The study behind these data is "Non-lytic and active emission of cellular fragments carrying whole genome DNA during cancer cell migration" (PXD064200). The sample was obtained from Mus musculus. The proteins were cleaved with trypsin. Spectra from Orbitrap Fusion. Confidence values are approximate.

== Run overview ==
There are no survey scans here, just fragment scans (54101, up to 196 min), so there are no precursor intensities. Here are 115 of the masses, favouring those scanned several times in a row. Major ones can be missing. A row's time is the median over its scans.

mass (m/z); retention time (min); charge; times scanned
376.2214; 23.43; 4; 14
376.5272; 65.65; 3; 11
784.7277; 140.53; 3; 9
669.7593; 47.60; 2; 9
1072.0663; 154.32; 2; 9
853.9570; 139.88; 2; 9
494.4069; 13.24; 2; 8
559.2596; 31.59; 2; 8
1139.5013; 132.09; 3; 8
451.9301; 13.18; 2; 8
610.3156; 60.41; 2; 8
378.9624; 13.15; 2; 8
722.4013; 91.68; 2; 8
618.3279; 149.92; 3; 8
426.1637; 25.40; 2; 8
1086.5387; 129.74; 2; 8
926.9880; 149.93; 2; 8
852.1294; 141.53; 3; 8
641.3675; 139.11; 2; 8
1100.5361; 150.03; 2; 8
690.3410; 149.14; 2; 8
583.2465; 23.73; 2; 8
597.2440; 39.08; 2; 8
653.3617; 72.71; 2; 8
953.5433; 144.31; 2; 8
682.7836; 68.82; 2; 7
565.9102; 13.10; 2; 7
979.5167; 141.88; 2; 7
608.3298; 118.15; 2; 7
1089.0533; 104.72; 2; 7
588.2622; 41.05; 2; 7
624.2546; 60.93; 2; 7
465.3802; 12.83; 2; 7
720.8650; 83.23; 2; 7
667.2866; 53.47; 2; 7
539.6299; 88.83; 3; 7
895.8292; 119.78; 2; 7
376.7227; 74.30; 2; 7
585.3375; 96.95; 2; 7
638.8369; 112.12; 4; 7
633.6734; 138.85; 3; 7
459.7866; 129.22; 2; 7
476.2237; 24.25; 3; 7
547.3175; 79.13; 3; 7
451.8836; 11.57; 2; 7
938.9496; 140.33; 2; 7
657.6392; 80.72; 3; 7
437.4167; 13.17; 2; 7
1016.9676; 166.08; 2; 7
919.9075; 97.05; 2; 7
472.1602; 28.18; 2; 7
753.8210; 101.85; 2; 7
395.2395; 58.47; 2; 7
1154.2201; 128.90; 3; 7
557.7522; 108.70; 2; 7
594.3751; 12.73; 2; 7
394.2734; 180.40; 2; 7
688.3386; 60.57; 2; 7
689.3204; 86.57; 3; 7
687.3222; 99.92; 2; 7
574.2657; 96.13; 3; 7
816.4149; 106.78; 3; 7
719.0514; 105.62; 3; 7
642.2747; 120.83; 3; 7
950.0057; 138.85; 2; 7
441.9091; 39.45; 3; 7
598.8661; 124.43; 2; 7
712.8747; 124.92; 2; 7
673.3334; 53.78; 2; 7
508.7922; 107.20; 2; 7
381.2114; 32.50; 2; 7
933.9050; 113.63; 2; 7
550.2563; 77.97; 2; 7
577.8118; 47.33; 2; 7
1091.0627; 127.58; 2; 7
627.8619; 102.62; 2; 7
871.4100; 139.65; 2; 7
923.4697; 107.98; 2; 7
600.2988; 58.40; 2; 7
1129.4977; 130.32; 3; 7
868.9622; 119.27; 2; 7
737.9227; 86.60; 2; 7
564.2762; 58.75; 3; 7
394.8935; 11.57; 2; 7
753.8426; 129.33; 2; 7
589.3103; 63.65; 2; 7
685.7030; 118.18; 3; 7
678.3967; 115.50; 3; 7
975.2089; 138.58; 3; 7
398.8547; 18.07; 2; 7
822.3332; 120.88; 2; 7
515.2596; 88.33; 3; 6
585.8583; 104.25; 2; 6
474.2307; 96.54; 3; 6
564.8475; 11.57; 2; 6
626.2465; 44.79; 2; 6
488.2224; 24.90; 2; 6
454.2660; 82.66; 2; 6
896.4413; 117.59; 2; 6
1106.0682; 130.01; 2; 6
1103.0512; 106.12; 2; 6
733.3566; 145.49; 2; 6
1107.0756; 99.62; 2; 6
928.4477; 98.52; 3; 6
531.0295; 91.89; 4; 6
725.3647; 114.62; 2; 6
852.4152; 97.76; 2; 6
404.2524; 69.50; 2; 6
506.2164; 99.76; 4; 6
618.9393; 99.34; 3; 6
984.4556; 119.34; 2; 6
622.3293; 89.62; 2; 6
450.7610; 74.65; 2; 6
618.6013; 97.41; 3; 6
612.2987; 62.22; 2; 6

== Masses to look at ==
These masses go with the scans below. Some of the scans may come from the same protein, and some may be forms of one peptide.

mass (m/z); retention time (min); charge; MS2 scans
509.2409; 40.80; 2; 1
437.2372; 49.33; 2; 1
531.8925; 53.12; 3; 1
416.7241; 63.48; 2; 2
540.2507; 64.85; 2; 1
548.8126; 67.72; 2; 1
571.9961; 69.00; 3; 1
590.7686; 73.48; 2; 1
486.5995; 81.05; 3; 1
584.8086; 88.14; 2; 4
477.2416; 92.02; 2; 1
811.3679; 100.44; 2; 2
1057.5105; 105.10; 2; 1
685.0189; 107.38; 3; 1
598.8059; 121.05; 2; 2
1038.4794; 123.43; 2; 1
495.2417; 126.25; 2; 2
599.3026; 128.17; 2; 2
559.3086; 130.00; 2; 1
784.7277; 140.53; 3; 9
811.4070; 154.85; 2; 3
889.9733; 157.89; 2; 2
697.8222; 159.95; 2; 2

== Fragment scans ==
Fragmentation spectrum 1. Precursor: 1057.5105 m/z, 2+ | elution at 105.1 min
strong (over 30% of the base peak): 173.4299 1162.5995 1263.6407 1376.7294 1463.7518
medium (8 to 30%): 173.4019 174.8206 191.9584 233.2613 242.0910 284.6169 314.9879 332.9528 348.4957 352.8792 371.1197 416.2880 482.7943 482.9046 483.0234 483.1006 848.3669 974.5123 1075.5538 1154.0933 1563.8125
Sequence: no reliable match

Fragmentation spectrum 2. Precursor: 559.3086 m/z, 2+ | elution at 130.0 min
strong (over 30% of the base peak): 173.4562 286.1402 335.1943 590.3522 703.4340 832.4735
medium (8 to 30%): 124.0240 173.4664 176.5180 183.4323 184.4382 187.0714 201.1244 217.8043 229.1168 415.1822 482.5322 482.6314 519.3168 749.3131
Sequence: [Formyl]-SLGEIAALTSK (very likely); S[Formyl]LGEIAALTSK (long shot)
Protein: Vinculin (Vcl, Q64727)
Marked peaks, taking the likeliest candidate:
335.1943 y3
519.3168 y5
590.3522 y6
703.4340 y7
832.4735 y8
229.1168 b2
286.1402 b3
415.1822 b4
201.1244 a2
187.0714 int(GE)

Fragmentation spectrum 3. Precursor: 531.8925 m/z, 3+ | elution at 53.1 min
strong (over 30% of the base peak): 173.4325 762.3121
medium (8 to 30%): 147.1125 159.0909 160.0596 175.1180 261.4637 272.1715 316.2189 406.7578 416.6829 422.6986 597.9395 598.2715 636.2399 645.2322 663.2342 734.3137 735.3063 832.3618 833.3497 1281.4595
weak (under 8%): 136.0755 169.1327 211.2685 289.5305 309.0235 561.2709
Sequence: REEC[Carboxymethyl]SVPVC[Carboxymethyl]GQDR (very likely)
Protein: Prothrombin (F2, P00735, Bos taurus), a common contaminant
Marked peaks:
175.1180 y1
636.2399 y5
735.3063 y6
832.3618 y7
416.6829 y7^2+
663.2342 b5
762.3121 b6
645.2322 b5-H2O
734.3137 a6

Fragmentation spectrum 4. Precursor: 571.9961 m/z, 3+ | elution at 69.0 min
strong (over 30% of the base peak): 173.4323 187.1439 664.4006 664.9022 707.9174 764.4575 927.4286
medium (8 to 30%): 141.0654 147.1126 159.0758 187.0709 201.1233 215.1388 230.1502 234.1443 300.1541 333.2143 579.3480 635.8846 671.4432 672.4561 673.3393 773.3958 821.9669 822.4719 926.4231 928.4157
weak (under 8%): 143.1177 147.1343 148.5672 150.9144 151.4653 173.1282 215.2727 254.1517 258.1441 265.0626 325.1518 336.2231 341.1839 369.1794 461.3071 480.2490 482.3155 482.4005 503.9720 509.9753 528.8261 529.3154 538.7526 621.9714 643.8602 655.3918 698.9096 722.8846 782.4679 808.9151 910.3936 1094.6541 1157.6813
Sequence: ADLSGITKEQPLKVSK (near certain)
Protein: Alpha-1-antiproteinase (SERPINA1, P34955, Bos taurus), a common contaminant
Marked peaks:
147.1126 y1
234.1443 y2
333.2143 y3
461.3071 y4
671.4432 y6
336.2231 y6^2+
528.8261 y9^2+
1157.6813 y10
579.3480 y10^2+
635.8846 y11^2+
664.4006 y12^2+
707.9174 y13^2+
764.4575 y14^2+
509.9753 y14^3+
821.9669 y15^2+
187.0709 b2
300.1541 b3
782.4679 y7-NH3
655.3918 y12-H2O^2+
698.9096 y13-H2O^2+
369.1794 b4-H2O
159.0758 a2
173.1282 int(LS-CO)
187.1439 int(IT-CO)
201.1233 int(LS)
215.1388 int(IT)
230.1502 int(TK)
258.1441 int(KE)
664.9022 y12^2+ isotope
822.4719 y15^2+ isotope

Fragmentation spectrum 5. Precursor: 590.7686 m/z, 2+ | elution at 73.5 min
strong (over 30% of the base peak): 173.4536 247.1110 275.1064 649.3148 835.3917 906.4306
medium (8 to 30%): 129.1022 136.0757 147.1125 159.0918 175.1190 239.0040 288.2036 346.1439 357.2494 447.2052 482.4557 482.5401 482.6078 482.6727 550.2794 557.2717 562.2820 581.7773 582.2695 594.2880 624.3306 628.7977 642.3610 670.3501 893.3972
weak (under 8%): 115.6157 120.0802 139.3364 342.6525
Sequence: C[Carboxymethyl]LAWSSEQAK (near certain)
Protein: Prothrombin (F2, P00735, Bos taurus), a common contaminant
Marked peaks:
147.1125 y1
562.2820 y5
649.3148 y6
835.3917 y7
906.4306 y8
275.1064 b2
346.1439 b3
129.1022 y1-H2O
247.1110 a2
159.0918 imm(W)

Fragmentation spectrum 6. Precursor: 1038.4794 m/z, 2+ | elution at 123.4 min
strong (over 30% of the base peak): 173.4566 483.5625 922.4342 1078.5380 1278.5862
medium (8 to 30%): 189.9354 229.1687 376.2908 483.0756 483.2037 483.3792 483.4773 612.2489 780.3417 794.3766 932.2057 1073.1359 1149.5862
Sequence: [Gln->pyro-Glu]-QEELESVEAGVQGGAFEGTR (very likely)
Protein: EH domain-containing protein 2 (Ehd2, Q8BH64)
Marked peaks:
794.3766 y8
922.4342 y9
1078.5380 y11
1149.5862 y12
1278.5862 y13
483.2037 b4
612.2489 b5
780.3417 b7-H2O

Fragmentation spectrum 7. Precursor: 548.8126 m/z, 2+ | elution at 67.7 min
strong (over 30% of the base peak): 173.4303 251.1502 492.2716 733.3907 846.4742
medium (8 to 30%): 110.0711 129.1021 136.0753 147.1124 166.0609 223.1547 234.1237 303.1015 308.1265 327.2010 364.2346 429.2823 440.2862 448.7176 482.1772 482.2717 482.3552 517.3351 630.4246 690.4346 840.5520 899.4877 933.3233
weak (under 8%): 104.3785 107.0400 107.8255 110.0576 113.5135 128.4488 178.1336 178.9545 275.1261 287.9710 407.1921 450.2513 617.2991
Sequence: LHIVQVVC[Carboxymethyl]K (near certain)
Protein: Chloride intracellular channel protein 1 (Clic1, Q9Z1Q5)
Marked peaks:
147.1124 y1
308.1265 y2
407.1921 y3
733.3907 y6
846.4742 y7
492.2716 y8^2+
251.1502 b2
364.2346 b3
690.4346 b6
129.1021 y1-H2O
617.2991 y5-NH3
223.1547 a2
327.2010 int(VQV)
440.2862 int(IVQV)
110.0711 imm(H)

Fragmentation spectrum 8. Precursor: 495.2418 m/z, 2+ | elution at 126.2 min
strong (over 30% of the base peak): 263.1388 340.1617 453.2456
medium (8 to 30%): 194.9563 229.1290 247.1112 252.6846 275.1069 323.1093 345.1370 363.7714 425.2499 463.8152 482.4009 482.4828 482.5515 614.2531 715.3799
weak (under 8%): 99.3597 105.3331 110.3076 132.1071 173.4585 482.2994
Sequence: LC[Carboxymethyl]PGGQLPF (toss-up)
Protein: Chloride intracellular channel protein 1 (Clic1, Q9Z1Q5), if the peptide is right
Marked peaks:
263.1388 y2
715.3799 y7
275.1069 b2
614.2531 b6
247.1112 a2
340.1617 int(PGGQ)
453.2456 int(PGGQL)

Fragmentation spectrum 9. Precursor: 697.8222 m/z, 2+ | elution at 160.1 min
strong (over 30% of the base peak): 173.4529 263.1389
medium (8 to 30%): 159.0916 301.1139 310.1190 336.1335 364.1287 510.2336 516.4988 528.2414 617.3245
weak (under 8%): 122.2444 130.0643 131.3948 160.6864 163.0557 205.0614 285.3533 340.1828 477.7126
Sequence: none found

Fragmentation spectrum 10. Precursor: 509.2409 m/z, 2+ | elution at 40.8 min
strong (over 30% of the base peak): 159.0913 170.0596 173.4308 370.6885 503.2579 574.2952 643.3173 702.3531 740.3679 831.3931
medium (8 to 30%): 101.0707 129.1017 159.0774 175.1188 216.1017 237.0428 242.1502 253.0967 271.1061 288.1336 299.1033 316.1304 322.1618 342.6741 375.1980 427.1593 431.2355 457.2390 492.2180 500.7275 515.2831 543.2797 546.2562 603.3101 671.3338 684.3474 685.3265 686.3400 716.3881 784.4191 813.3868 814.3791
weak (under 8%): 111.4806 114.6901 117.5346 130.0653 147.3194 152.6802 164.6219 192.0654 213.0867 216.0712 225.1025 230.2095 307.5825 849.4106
Sequence: WEQAGAAER (near certain)
Protein: H-2 class I histocompatibility antigen, D-D alpha chain (H2-D1, P01900) (or a close relative)
Marked peaks:
175.1188 y1
375.1980 y3
503.2579 y5
574.2952 y6
702.3531 y7
831.3931 y8
316.1304 b2
684.3474 y7-H2O
685.3265 y7-NH3
342.6741 y7-H2O^2+
813.3868 y8-H2O
427.1593 b3-NH3
288.1336 a2
500.7275 parent-NH3^2+
101.0707 imm(Q)
159.0913 imm(W)

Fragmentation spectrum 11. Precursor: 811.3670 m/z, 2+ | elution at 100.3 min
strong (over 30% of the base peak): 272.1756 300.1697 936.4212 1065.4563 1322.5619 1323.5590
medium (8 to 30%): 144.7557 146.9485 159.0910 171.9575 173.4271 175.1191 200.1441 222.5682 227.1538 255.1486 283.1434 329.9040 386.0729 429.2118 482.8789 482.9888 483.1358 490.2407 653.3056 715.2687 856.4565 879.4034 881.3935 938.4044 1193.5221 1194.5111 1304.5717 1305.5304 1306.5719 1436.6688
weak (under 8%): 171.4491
Sequence: WIEQEGPEYWER (near certain)
Protein: H-2 class I histocompatibility antigen, D-D alpha chain (H2-D1, P01900) (or a close relative)
Marked peaks:
175.1191 y1
490.2407 y3
653.3056 y4
879.4034 y6
936.4212 y7
1065.4563 y8
1193.5221 y9
1322.5619 y10
300.1697 b2
429.2118 b3
1304.5717 y10-H2O
1305.5304 y10-NH3
272.1756 a2
159.0910 imm(W)
1323.5590 y10 isotope

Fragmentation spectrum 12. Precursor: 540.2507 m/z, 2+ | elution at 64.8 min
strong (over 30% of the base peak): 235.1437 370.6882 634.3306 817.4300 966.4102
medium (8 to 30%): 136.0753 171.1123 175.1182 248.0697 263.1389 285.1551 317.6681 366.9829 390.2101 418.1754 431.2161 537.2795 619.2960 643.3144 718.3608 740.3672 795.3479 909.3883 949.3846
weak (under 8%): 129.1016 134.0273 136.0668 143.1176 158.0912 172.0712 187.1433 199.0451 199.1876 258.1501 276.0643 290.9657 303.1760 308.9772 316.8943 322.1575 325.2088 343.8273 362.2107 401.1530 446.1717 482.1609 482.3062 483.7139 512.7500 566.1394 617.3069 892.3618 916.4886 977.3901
Sequence: IGNC[Carboxymethyl]PFSQR (near certain)
Protein: Chloride intracellular channel protein 1 (Clic1, Q9Z1Q5) (or a close relative)
Marked peaks:
175.1182 y1
303.1760 y2
390.2101 y3
537.2795 y4
634.3306 y5
317.6681 y5^2+
795.3479 y6
909.3883 y7
966.4102 y8
483.7139 y8^2+
171.1123 b2
285.1551 b3
446.1717 b4
158.0912 y1-NH3
617.3069 y5-NH3
892.3618 y7-NH3
949.3846 y8-NH3
143.1176 a2
418.1754 a4
172.0712 int(GN)
248.0697 int(NC[Carboxymethyl]-CO)
276.0643 int(NC[Carboxymethyl])

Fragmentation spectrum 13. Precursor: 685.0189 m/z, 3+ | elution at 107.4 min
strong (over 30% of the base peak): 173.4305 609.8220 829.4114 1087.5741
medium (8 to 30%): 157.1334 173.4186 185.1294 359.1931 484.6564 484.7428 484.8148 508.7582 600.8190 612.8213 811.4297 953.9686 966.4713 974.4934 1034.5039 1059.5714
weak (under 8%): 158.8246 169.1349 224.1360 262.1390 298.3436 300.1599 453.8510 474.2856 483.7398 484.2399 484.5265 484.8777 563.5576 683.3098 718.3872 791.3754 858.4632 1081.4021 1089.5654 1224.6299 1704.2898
Sequence: RPIELSDYIHPVC[Carboxymethyl]LPDK (near certain)
Protein: Prothrombin (F2, P00735, Bos taurus), a common contaminant
Marked peaks:
262.1390 y2
359.1931 y3
829.4114 y7
966.4713 y8
483.7398 y8^2+
811.4297 b7
974.4934 b8
1087.5741 b9
1224.6299 b10
612.8213 b10^2+
953.9686 b16^2+
683.3098 int(PVC[Carboxymethyl]LPD)
484.2399 y8^2+ isotope

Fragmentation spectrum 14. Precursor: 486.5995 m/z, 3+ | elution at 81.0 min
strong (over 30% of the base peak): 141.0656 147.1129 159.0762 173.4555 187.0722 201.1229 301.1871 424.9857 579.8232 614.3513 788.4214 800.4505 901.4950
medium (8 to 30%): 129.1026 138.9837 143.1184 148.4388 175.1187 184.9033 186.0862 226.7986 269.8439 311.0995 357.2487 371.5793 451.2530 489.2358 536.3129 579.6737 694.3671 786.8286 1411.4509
Against scan 4, the neutral mass is about 256.19 Da lighter. The peaks in common include that scan's b2 and y1. Shifted by that mass, divided by the ion's charge: that scan's y10 to 901.4950 (y7 here), y10^2+ to 451.2530 (y7^2+ here), y12^2+ to 536.3129 (y9^2+ here), y13^2+ to 579.8232 (y10^2+ here).
Sequence: ADLSGITK[Carboxymethyl]EQPLK (likely)
Protein: Alpha-1-antiproteinase (SERPINA1, P34955, Bos taurus), a common contaminant, if the peptide is right
Marked peaks:
147.1129 y1
357.2487 y3
614.3513 y5
800.4505 y6
901.4950 y7
451.2530 y7^2+
536.3129 y9^2+
579.8232 y10^2+
187.0722 b2
129.1026 y1-H2O
159.0762 a2

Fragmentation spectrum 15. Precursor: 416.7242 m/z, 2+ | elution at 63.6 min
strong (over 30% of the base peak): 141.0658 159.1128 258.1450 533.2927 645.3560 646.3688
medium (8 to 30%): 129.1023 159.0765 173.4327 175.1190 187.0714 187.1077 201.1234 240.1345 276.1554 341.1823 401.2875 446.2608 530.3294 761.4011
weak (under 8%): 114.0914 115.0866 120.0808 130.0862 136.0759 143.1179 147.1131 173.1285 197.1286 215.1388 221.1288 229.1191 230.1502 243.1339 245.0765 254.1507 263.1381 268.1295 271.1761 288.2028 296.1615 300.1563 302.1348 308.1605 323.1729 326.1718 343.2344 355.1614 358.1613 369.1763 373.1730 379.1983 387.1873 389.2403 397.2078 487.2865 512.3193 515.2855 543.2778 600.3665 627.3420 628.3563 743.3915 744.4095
Against scan 4, the neutral mass is about 881.53 Da lighter. Recurring here: that scan's b2, b3 and y1. Moved by the same mass: scan 4's y10 to 276.1554 (y2 here).
Sequence: ADLSGIT[Formyl]K (very likely)
Protein: Alpha-1-antiproteinase (SERPINA1, P34955, Bos taurus), a common contaminant
Marked peaks:
147.1131 y1
276.1554 y2
389.2403 y3
446.2608 y4
533.2927 y5
761.4011 y7
187.0714 b2
300.1563 b3
387.1873 b4
129.1023 y1-H2O
130.0862 y1-NH3
258.1450 y2-H2O
515.2855 y5-H2O
743.3915 y7-H2O
369.1763 b4-H2O
159.0765 a2
373.1730 int(DLSG)

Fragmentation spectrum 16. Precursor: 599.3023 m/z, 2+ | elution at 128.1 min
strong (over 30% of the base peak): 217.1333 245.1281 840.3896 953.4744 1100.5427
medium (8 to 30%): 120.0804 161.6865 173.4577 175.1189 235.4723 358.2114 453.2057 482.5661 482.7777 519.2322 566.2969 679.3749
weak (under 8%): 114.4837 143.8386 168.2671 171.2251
Sequence: PFLC[Carboxymethyl]ILYDR (near certain)
Protein: Alpha-1-antiproteinase (SERPINA1, P34955, Bos taurus), a common contaminant
Marked peaks:
175.1189 y1
453.2057 y3
566.2969 y4
679.3749 y5
840.3896 y6
953.4744 y7
1100.5427 y8
245.1281 b2
358.2114 b3
217.1333 a2
120.0804 imm(F)

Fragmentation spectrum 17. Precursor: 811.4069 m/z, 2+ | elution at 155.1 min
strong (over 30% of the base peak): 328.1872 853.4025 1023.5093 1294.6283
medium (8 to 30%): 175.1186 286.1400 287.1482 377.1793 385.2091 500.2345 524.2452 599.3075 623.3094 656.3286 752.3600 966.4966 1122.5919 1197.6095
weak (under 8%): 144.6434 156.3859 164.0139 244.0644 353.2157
Sequence: [Formyl]-SVLGDVGITEVFSDR (very likely)
Protein: Alpha-1-antiproteinase (SERPINA1, P34955, Bos taurus), a common contaminant
Marked peaks:
175.1186 y1
377.1793 y3
524.2452 y4
623.3094 y5
752.3600 y6
853.4025 y7
966.4966 y8
1023.5093 y9
1122.5919 y10
1294.6283 y12
328.1872 b3
385.2091 b4
500.2345 b5
599.3075 b6
656.3286 b7
286.1400 int(LGD)

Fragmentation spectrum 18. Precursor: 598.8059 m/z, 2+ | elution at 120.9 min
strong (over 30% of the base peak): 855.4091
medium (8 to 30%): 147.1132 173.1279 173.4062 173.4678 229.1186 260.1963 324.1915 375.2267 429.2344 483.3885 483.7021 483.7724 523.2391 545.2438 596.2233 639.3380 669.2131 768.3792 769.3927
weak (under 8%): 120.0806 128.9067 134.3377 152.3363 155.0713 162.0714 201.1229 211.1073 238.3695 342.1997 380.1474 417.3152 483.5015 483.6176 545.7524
Sequence: [Formyl]-LSISETYDLK (likely); LS[Formyl]ISETYDLK (long shot)
Protein: Alpha-1-antiproteinase (SERPINA1, P34955, Bos taurus), a common contaminant
Marked peaks, taking the likeliest candidate:
147.1132 y1
260.1963 y2
375.2267 y3
639.3380 y5
768.3792 y6
855.4091 y7
229.1186 b2
342.1997 b3
429.2344 b4
211.1073 b2-H2O
324.1915 b3-H2O
201.1229 a2
380.1474 int(TYD)

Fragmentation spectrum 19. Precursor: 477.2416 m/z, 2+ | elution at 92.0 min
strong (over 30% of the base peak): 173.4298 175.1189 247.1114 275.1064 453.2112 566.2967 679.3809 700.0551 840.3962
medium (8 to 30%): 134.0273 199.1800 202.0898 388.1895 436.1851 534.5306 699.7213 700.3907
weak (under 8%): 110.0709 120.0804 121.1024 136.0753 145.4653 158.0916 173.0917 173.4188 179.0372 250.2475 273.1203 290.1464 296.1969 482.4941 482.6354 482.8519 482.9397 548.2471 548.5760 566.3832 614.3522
Against scan 16, this peptide measures about 244.12 Da lighter. The peaks in common include that scan's y1, y3, y4, y5 and y6.
Sequence: LC[Carboxymethyl]ILYDR (near certain)
Protein: Alpha-1-antiproteinase (SERPINA1, P34955, Bos taurus), a common contaminant
Marked peaks:
175.1189 y1
290.1464 y2
453.2112 y3
566.2967 y4
679.3809 y5
840.3962 y6
275.1064 b2
388.1895 b3
158.0916 y1-NH3
273.1203 y2-NH3
436.1851 y3-NH3
247.1114 a2
136.0753 imm(Y)

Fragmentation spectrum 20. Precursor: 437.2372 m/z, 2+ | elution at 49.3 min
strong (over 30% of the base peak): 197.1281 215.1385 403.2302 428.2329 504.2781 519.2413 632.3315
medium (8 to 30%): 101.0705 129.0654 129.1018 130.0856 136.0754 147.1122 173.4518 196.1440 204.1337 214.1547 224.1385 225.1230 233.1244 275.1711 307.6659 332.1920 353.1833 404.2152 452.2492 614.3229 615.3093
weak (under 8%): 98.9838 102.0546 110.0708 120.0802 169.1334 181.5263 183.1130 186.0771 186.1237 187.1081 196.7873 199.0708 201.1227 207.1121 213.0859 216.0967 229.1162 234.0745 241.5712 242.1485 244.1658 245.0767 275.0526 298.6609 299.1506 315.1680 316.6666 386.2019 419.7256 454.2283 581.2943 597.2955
Sequence: QILDEAGK (very likely)
Protein: Vinculin (Vcl, Q64727)
Marked peaks:
147.1122 y1
204.1337 y2
275.1711 y3
404.2152 y4
519.2413 y5
632.3315 y6
316.6666 y6^2+
242.1485 b2
129.1018 y1-H2O
130.0856 y1-NH3
186.1237 y2-H2O
187.1081 y2-NH3
386.2019 y4-H2O
614.3229 y6-H2O
615.3093 y6-NH3
307.6659 y6-H2O^2+
224.1385 b2-H2O
225.1230 b2-NH3
452.2492 b4-H2O
581.2943 b5-H2O
101.0705 a1
214.1547 a2
428.2329 parent-H2O^2+
129.0654 int(AG)
201.1227 int(LD-CO)
229.1162 int(LD)
245.0767 int(DE)
102.0546 imm(E)

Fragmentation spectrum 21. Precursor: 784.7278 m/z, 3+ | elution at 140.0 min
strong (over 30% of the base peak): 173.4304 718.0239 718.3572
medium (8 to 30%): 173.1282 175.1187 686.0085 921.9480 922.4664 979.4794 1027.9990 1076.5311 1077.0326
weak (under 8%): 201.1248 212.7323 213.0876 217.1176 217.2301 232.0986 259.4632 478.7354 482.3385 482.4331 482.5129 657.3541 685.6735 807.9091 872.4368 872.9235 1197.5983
Sequence: SLPPDVEFNRPFLC[Carboxymethyl]ILYDR (very likely)
Protein: Alpha-1-antiproteinase (SERPINA1, P34955, Bos taurus), a common contaminant
Marked peaks:
175.1187 y1
1197.5983 y9
807.9091 y12^2+
872.4368 y13^2+
979.4794 y15^2+
1027.9990 y16^2+
685.6735 y16^3+
1076.5311 y17^2+
718.0239 y17^3+
201.1248 b2
173.1282 a2
686.0085 y16^3+ isotope
718.3572 y17^3+ isotope
1077.0326 y17^2+ isotope

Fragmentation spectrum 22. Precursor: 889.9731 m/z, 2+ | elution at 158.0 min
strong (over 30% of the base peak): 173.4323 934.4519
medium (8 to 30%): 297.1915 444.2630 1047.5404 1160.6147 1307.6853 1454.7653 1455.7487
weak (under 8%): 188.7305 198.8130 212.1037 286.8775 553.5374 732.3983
Sequence: GPGLFFILPC[Carboxymethyl]TDSLIK (very likely)
Protein: Stomatin (Stom, P54116)
Marked peaks:
934.4519 y8
1047.5404 y9
1160.6147 y10
1307.6853 y11
1454.7653 y12
212.1037 b3
732.3983 b7

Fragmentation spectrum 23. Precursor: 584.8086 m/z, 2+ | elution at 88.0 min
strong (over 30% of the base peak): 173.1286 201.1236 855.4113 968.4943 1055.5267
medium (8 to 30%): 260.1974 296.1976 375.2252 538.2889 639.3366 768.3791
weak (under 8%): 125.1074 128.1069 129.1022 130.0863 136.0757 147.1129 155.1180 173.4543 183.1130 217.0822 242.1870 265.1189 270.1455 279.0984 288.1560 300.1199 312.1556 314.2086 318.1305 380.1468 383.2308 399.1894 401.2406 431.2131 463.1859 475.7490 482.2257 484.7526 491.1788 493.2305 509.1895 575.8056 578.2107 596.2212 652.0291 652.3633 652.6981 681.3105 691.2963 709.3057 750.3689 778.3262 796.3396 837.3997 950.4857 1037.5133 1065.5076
Sequence: LSISETYDLK (near certain)
Protein: Alpha-1-antiproteinase (SERPINA1, P34955, Bos taurus), a common contaminant
Marked peaks:
147.1129 y1
260.1974 y2
375.2252 y3
538.2889 y4
639.3366 y5
768.3791 y6
855.4113 y7
968.4943 y8
484.7526 y8^2+
1055.5267 y9
201.1236 b2
314.2086 b3
401.2406 b4
129.1022 y1-H2O
130.0863 y1-NH3
242.1870 y2-H2O
750.3689 y6-H2O
837.3997 y7-H2O
950.4857 y8-H2O
475.7490 y8-H2O^2+
1037.5133 y9-H2O
183.1130 b2-H2O
296.1976 b3-H2O
383.2308 b4-H2O
173.1286 a2
575.8056 parent-H2O^2+
217.0822 int(SE)
265.1189 int(TY)
270.1455 int(SIS-H2O)
279.0984 int(YD)
288.1560 int(SIS)
300.1199 int(SET-H2O)
318.1305 int(SET)
380.1468 int(TYD)
431.2131 int(ISET)
493.2305 int(TYDL)
509.1895 int(ETYD)
136.0757 imm(Y)

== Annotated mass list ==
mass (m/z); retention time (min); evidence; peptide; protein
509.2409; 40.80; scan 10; WEQAGAAER; H2-D1 (or a close relative)
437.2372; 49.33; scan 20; QILDEAGK; Vcl
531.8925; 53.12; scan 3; REEC[Carboxymethyl]SVPVC[Carboxymethyl]GQDR; F2 of Bos taurus, a contaminant
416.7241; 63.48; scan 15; ADLSGIT[Formyl]K; SERPINA1 of Bos taurus, a contaminant
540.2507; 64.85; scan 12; IGNC[Carboxymethyl]PFSQR; Clic1 (or a close relative)
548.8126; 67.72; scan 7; LHIVQVVC[Carboxymethyl]K; Clic1
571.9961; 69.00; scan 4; ADLSGITKEQPLKVSK; SERPINA1 of Bos taurus, a contaminant
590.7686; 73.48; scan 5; C[Carboxymethyl]LAWSSEQAK; F2 of Bos taurus, a contaminant
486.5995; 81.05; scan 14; ADLSGITK[Carboxymethyl]EQPLK (uncertain); SERPINA1 of Bos taurus, a contaminant, if the peptide is right
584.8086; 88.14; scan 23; LSISETYDLK; SERPINA1 of Bos taurus, a contaminant
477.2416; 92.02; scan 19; LC[Carboxymethyl]ILYDR; SERPINA1 of Bos taurus, a contaminant
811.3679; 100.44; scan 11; WIEQEGPEYWER; H2-D1 (or a close relative)
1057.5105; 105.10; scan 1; not assigned; -
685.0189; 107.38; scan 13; RPIELSDYIHPVC[Carboxymethyl]LPDK; F2 of Bos taurus, a contaminant
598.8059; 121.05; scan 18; [Formyl]-LSISETYDLK (site uncertain); SERPINA1 of Bos taurus, a contaminant
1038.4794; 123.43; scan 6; [Gln->pyro-Glu]-QEELESVEAGVQGGAFEGTR; Ehd2
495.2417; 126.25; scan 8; LC[Carboxymethyl]PGGQLPF (uncertain); Clic1, if the peptide is right
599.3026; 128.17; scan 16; PFLC[Carboxymethyl]ILYDR; SERPINA1 of Bos taurus, a contaminant
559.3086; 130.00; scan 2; [Formyl]-SLGEIAALTSK (site uncertain); Vcl
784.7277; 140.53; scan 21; SLPPDVEFNRPFLC[Carboxymethyl]ILYDR; SERPINA1 of Bos taurus, a contaminant
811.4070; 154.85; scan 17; [Formyl]-SVLGDVGITEVFSDR; SERPINA1 of Bos taurus, a contaminant
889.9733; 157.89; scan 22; GPGLFFILPC[Carboxymethyl]TDSLIK; Stom
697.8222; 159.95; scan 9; not assigned; -

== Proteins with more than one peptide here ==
- Scans 2 and 20: 2 peptides of Vinculin (Vcl, Q64727). These scans cover residues 301-308 and 434-444 of its 1066 residues.
- Scans 3, 5 and 13: 3 peptides of Prothrombin (F2, P00735, Bos taurus), a common contaminant. These scans cover residues 179-191, 235-244 and 473-489 of its 625 residues.
- Scans 4, 15, 16, 17, 18, 19, 21 and 23: 7 peptides of Alpha-1-antiproteinase (SERPINA1, P34955, Bos taurus), a common contaminant. These scans cover residues 313-353 and 381-399 of its 416 residues. Scan 14 may belong here too.
- Scans 7 and 12: 2 peptides of Chloride intracellular channel protein 1 (Clic1, Q9Z1Q5). These scans cover residues 21-29 and 184-192 of its 241 residues. 1 of the peptides could also come from a close relative. Scan 8 may belong here too.
- Scans 10 and 11: 2 peptides of H-2 class I histocompatibility antigen, D-D alpha chain (H2-D1, P01900). These scans cover residues 75-86 and 171-179 of its 365 residues. Each could also come from a close relative.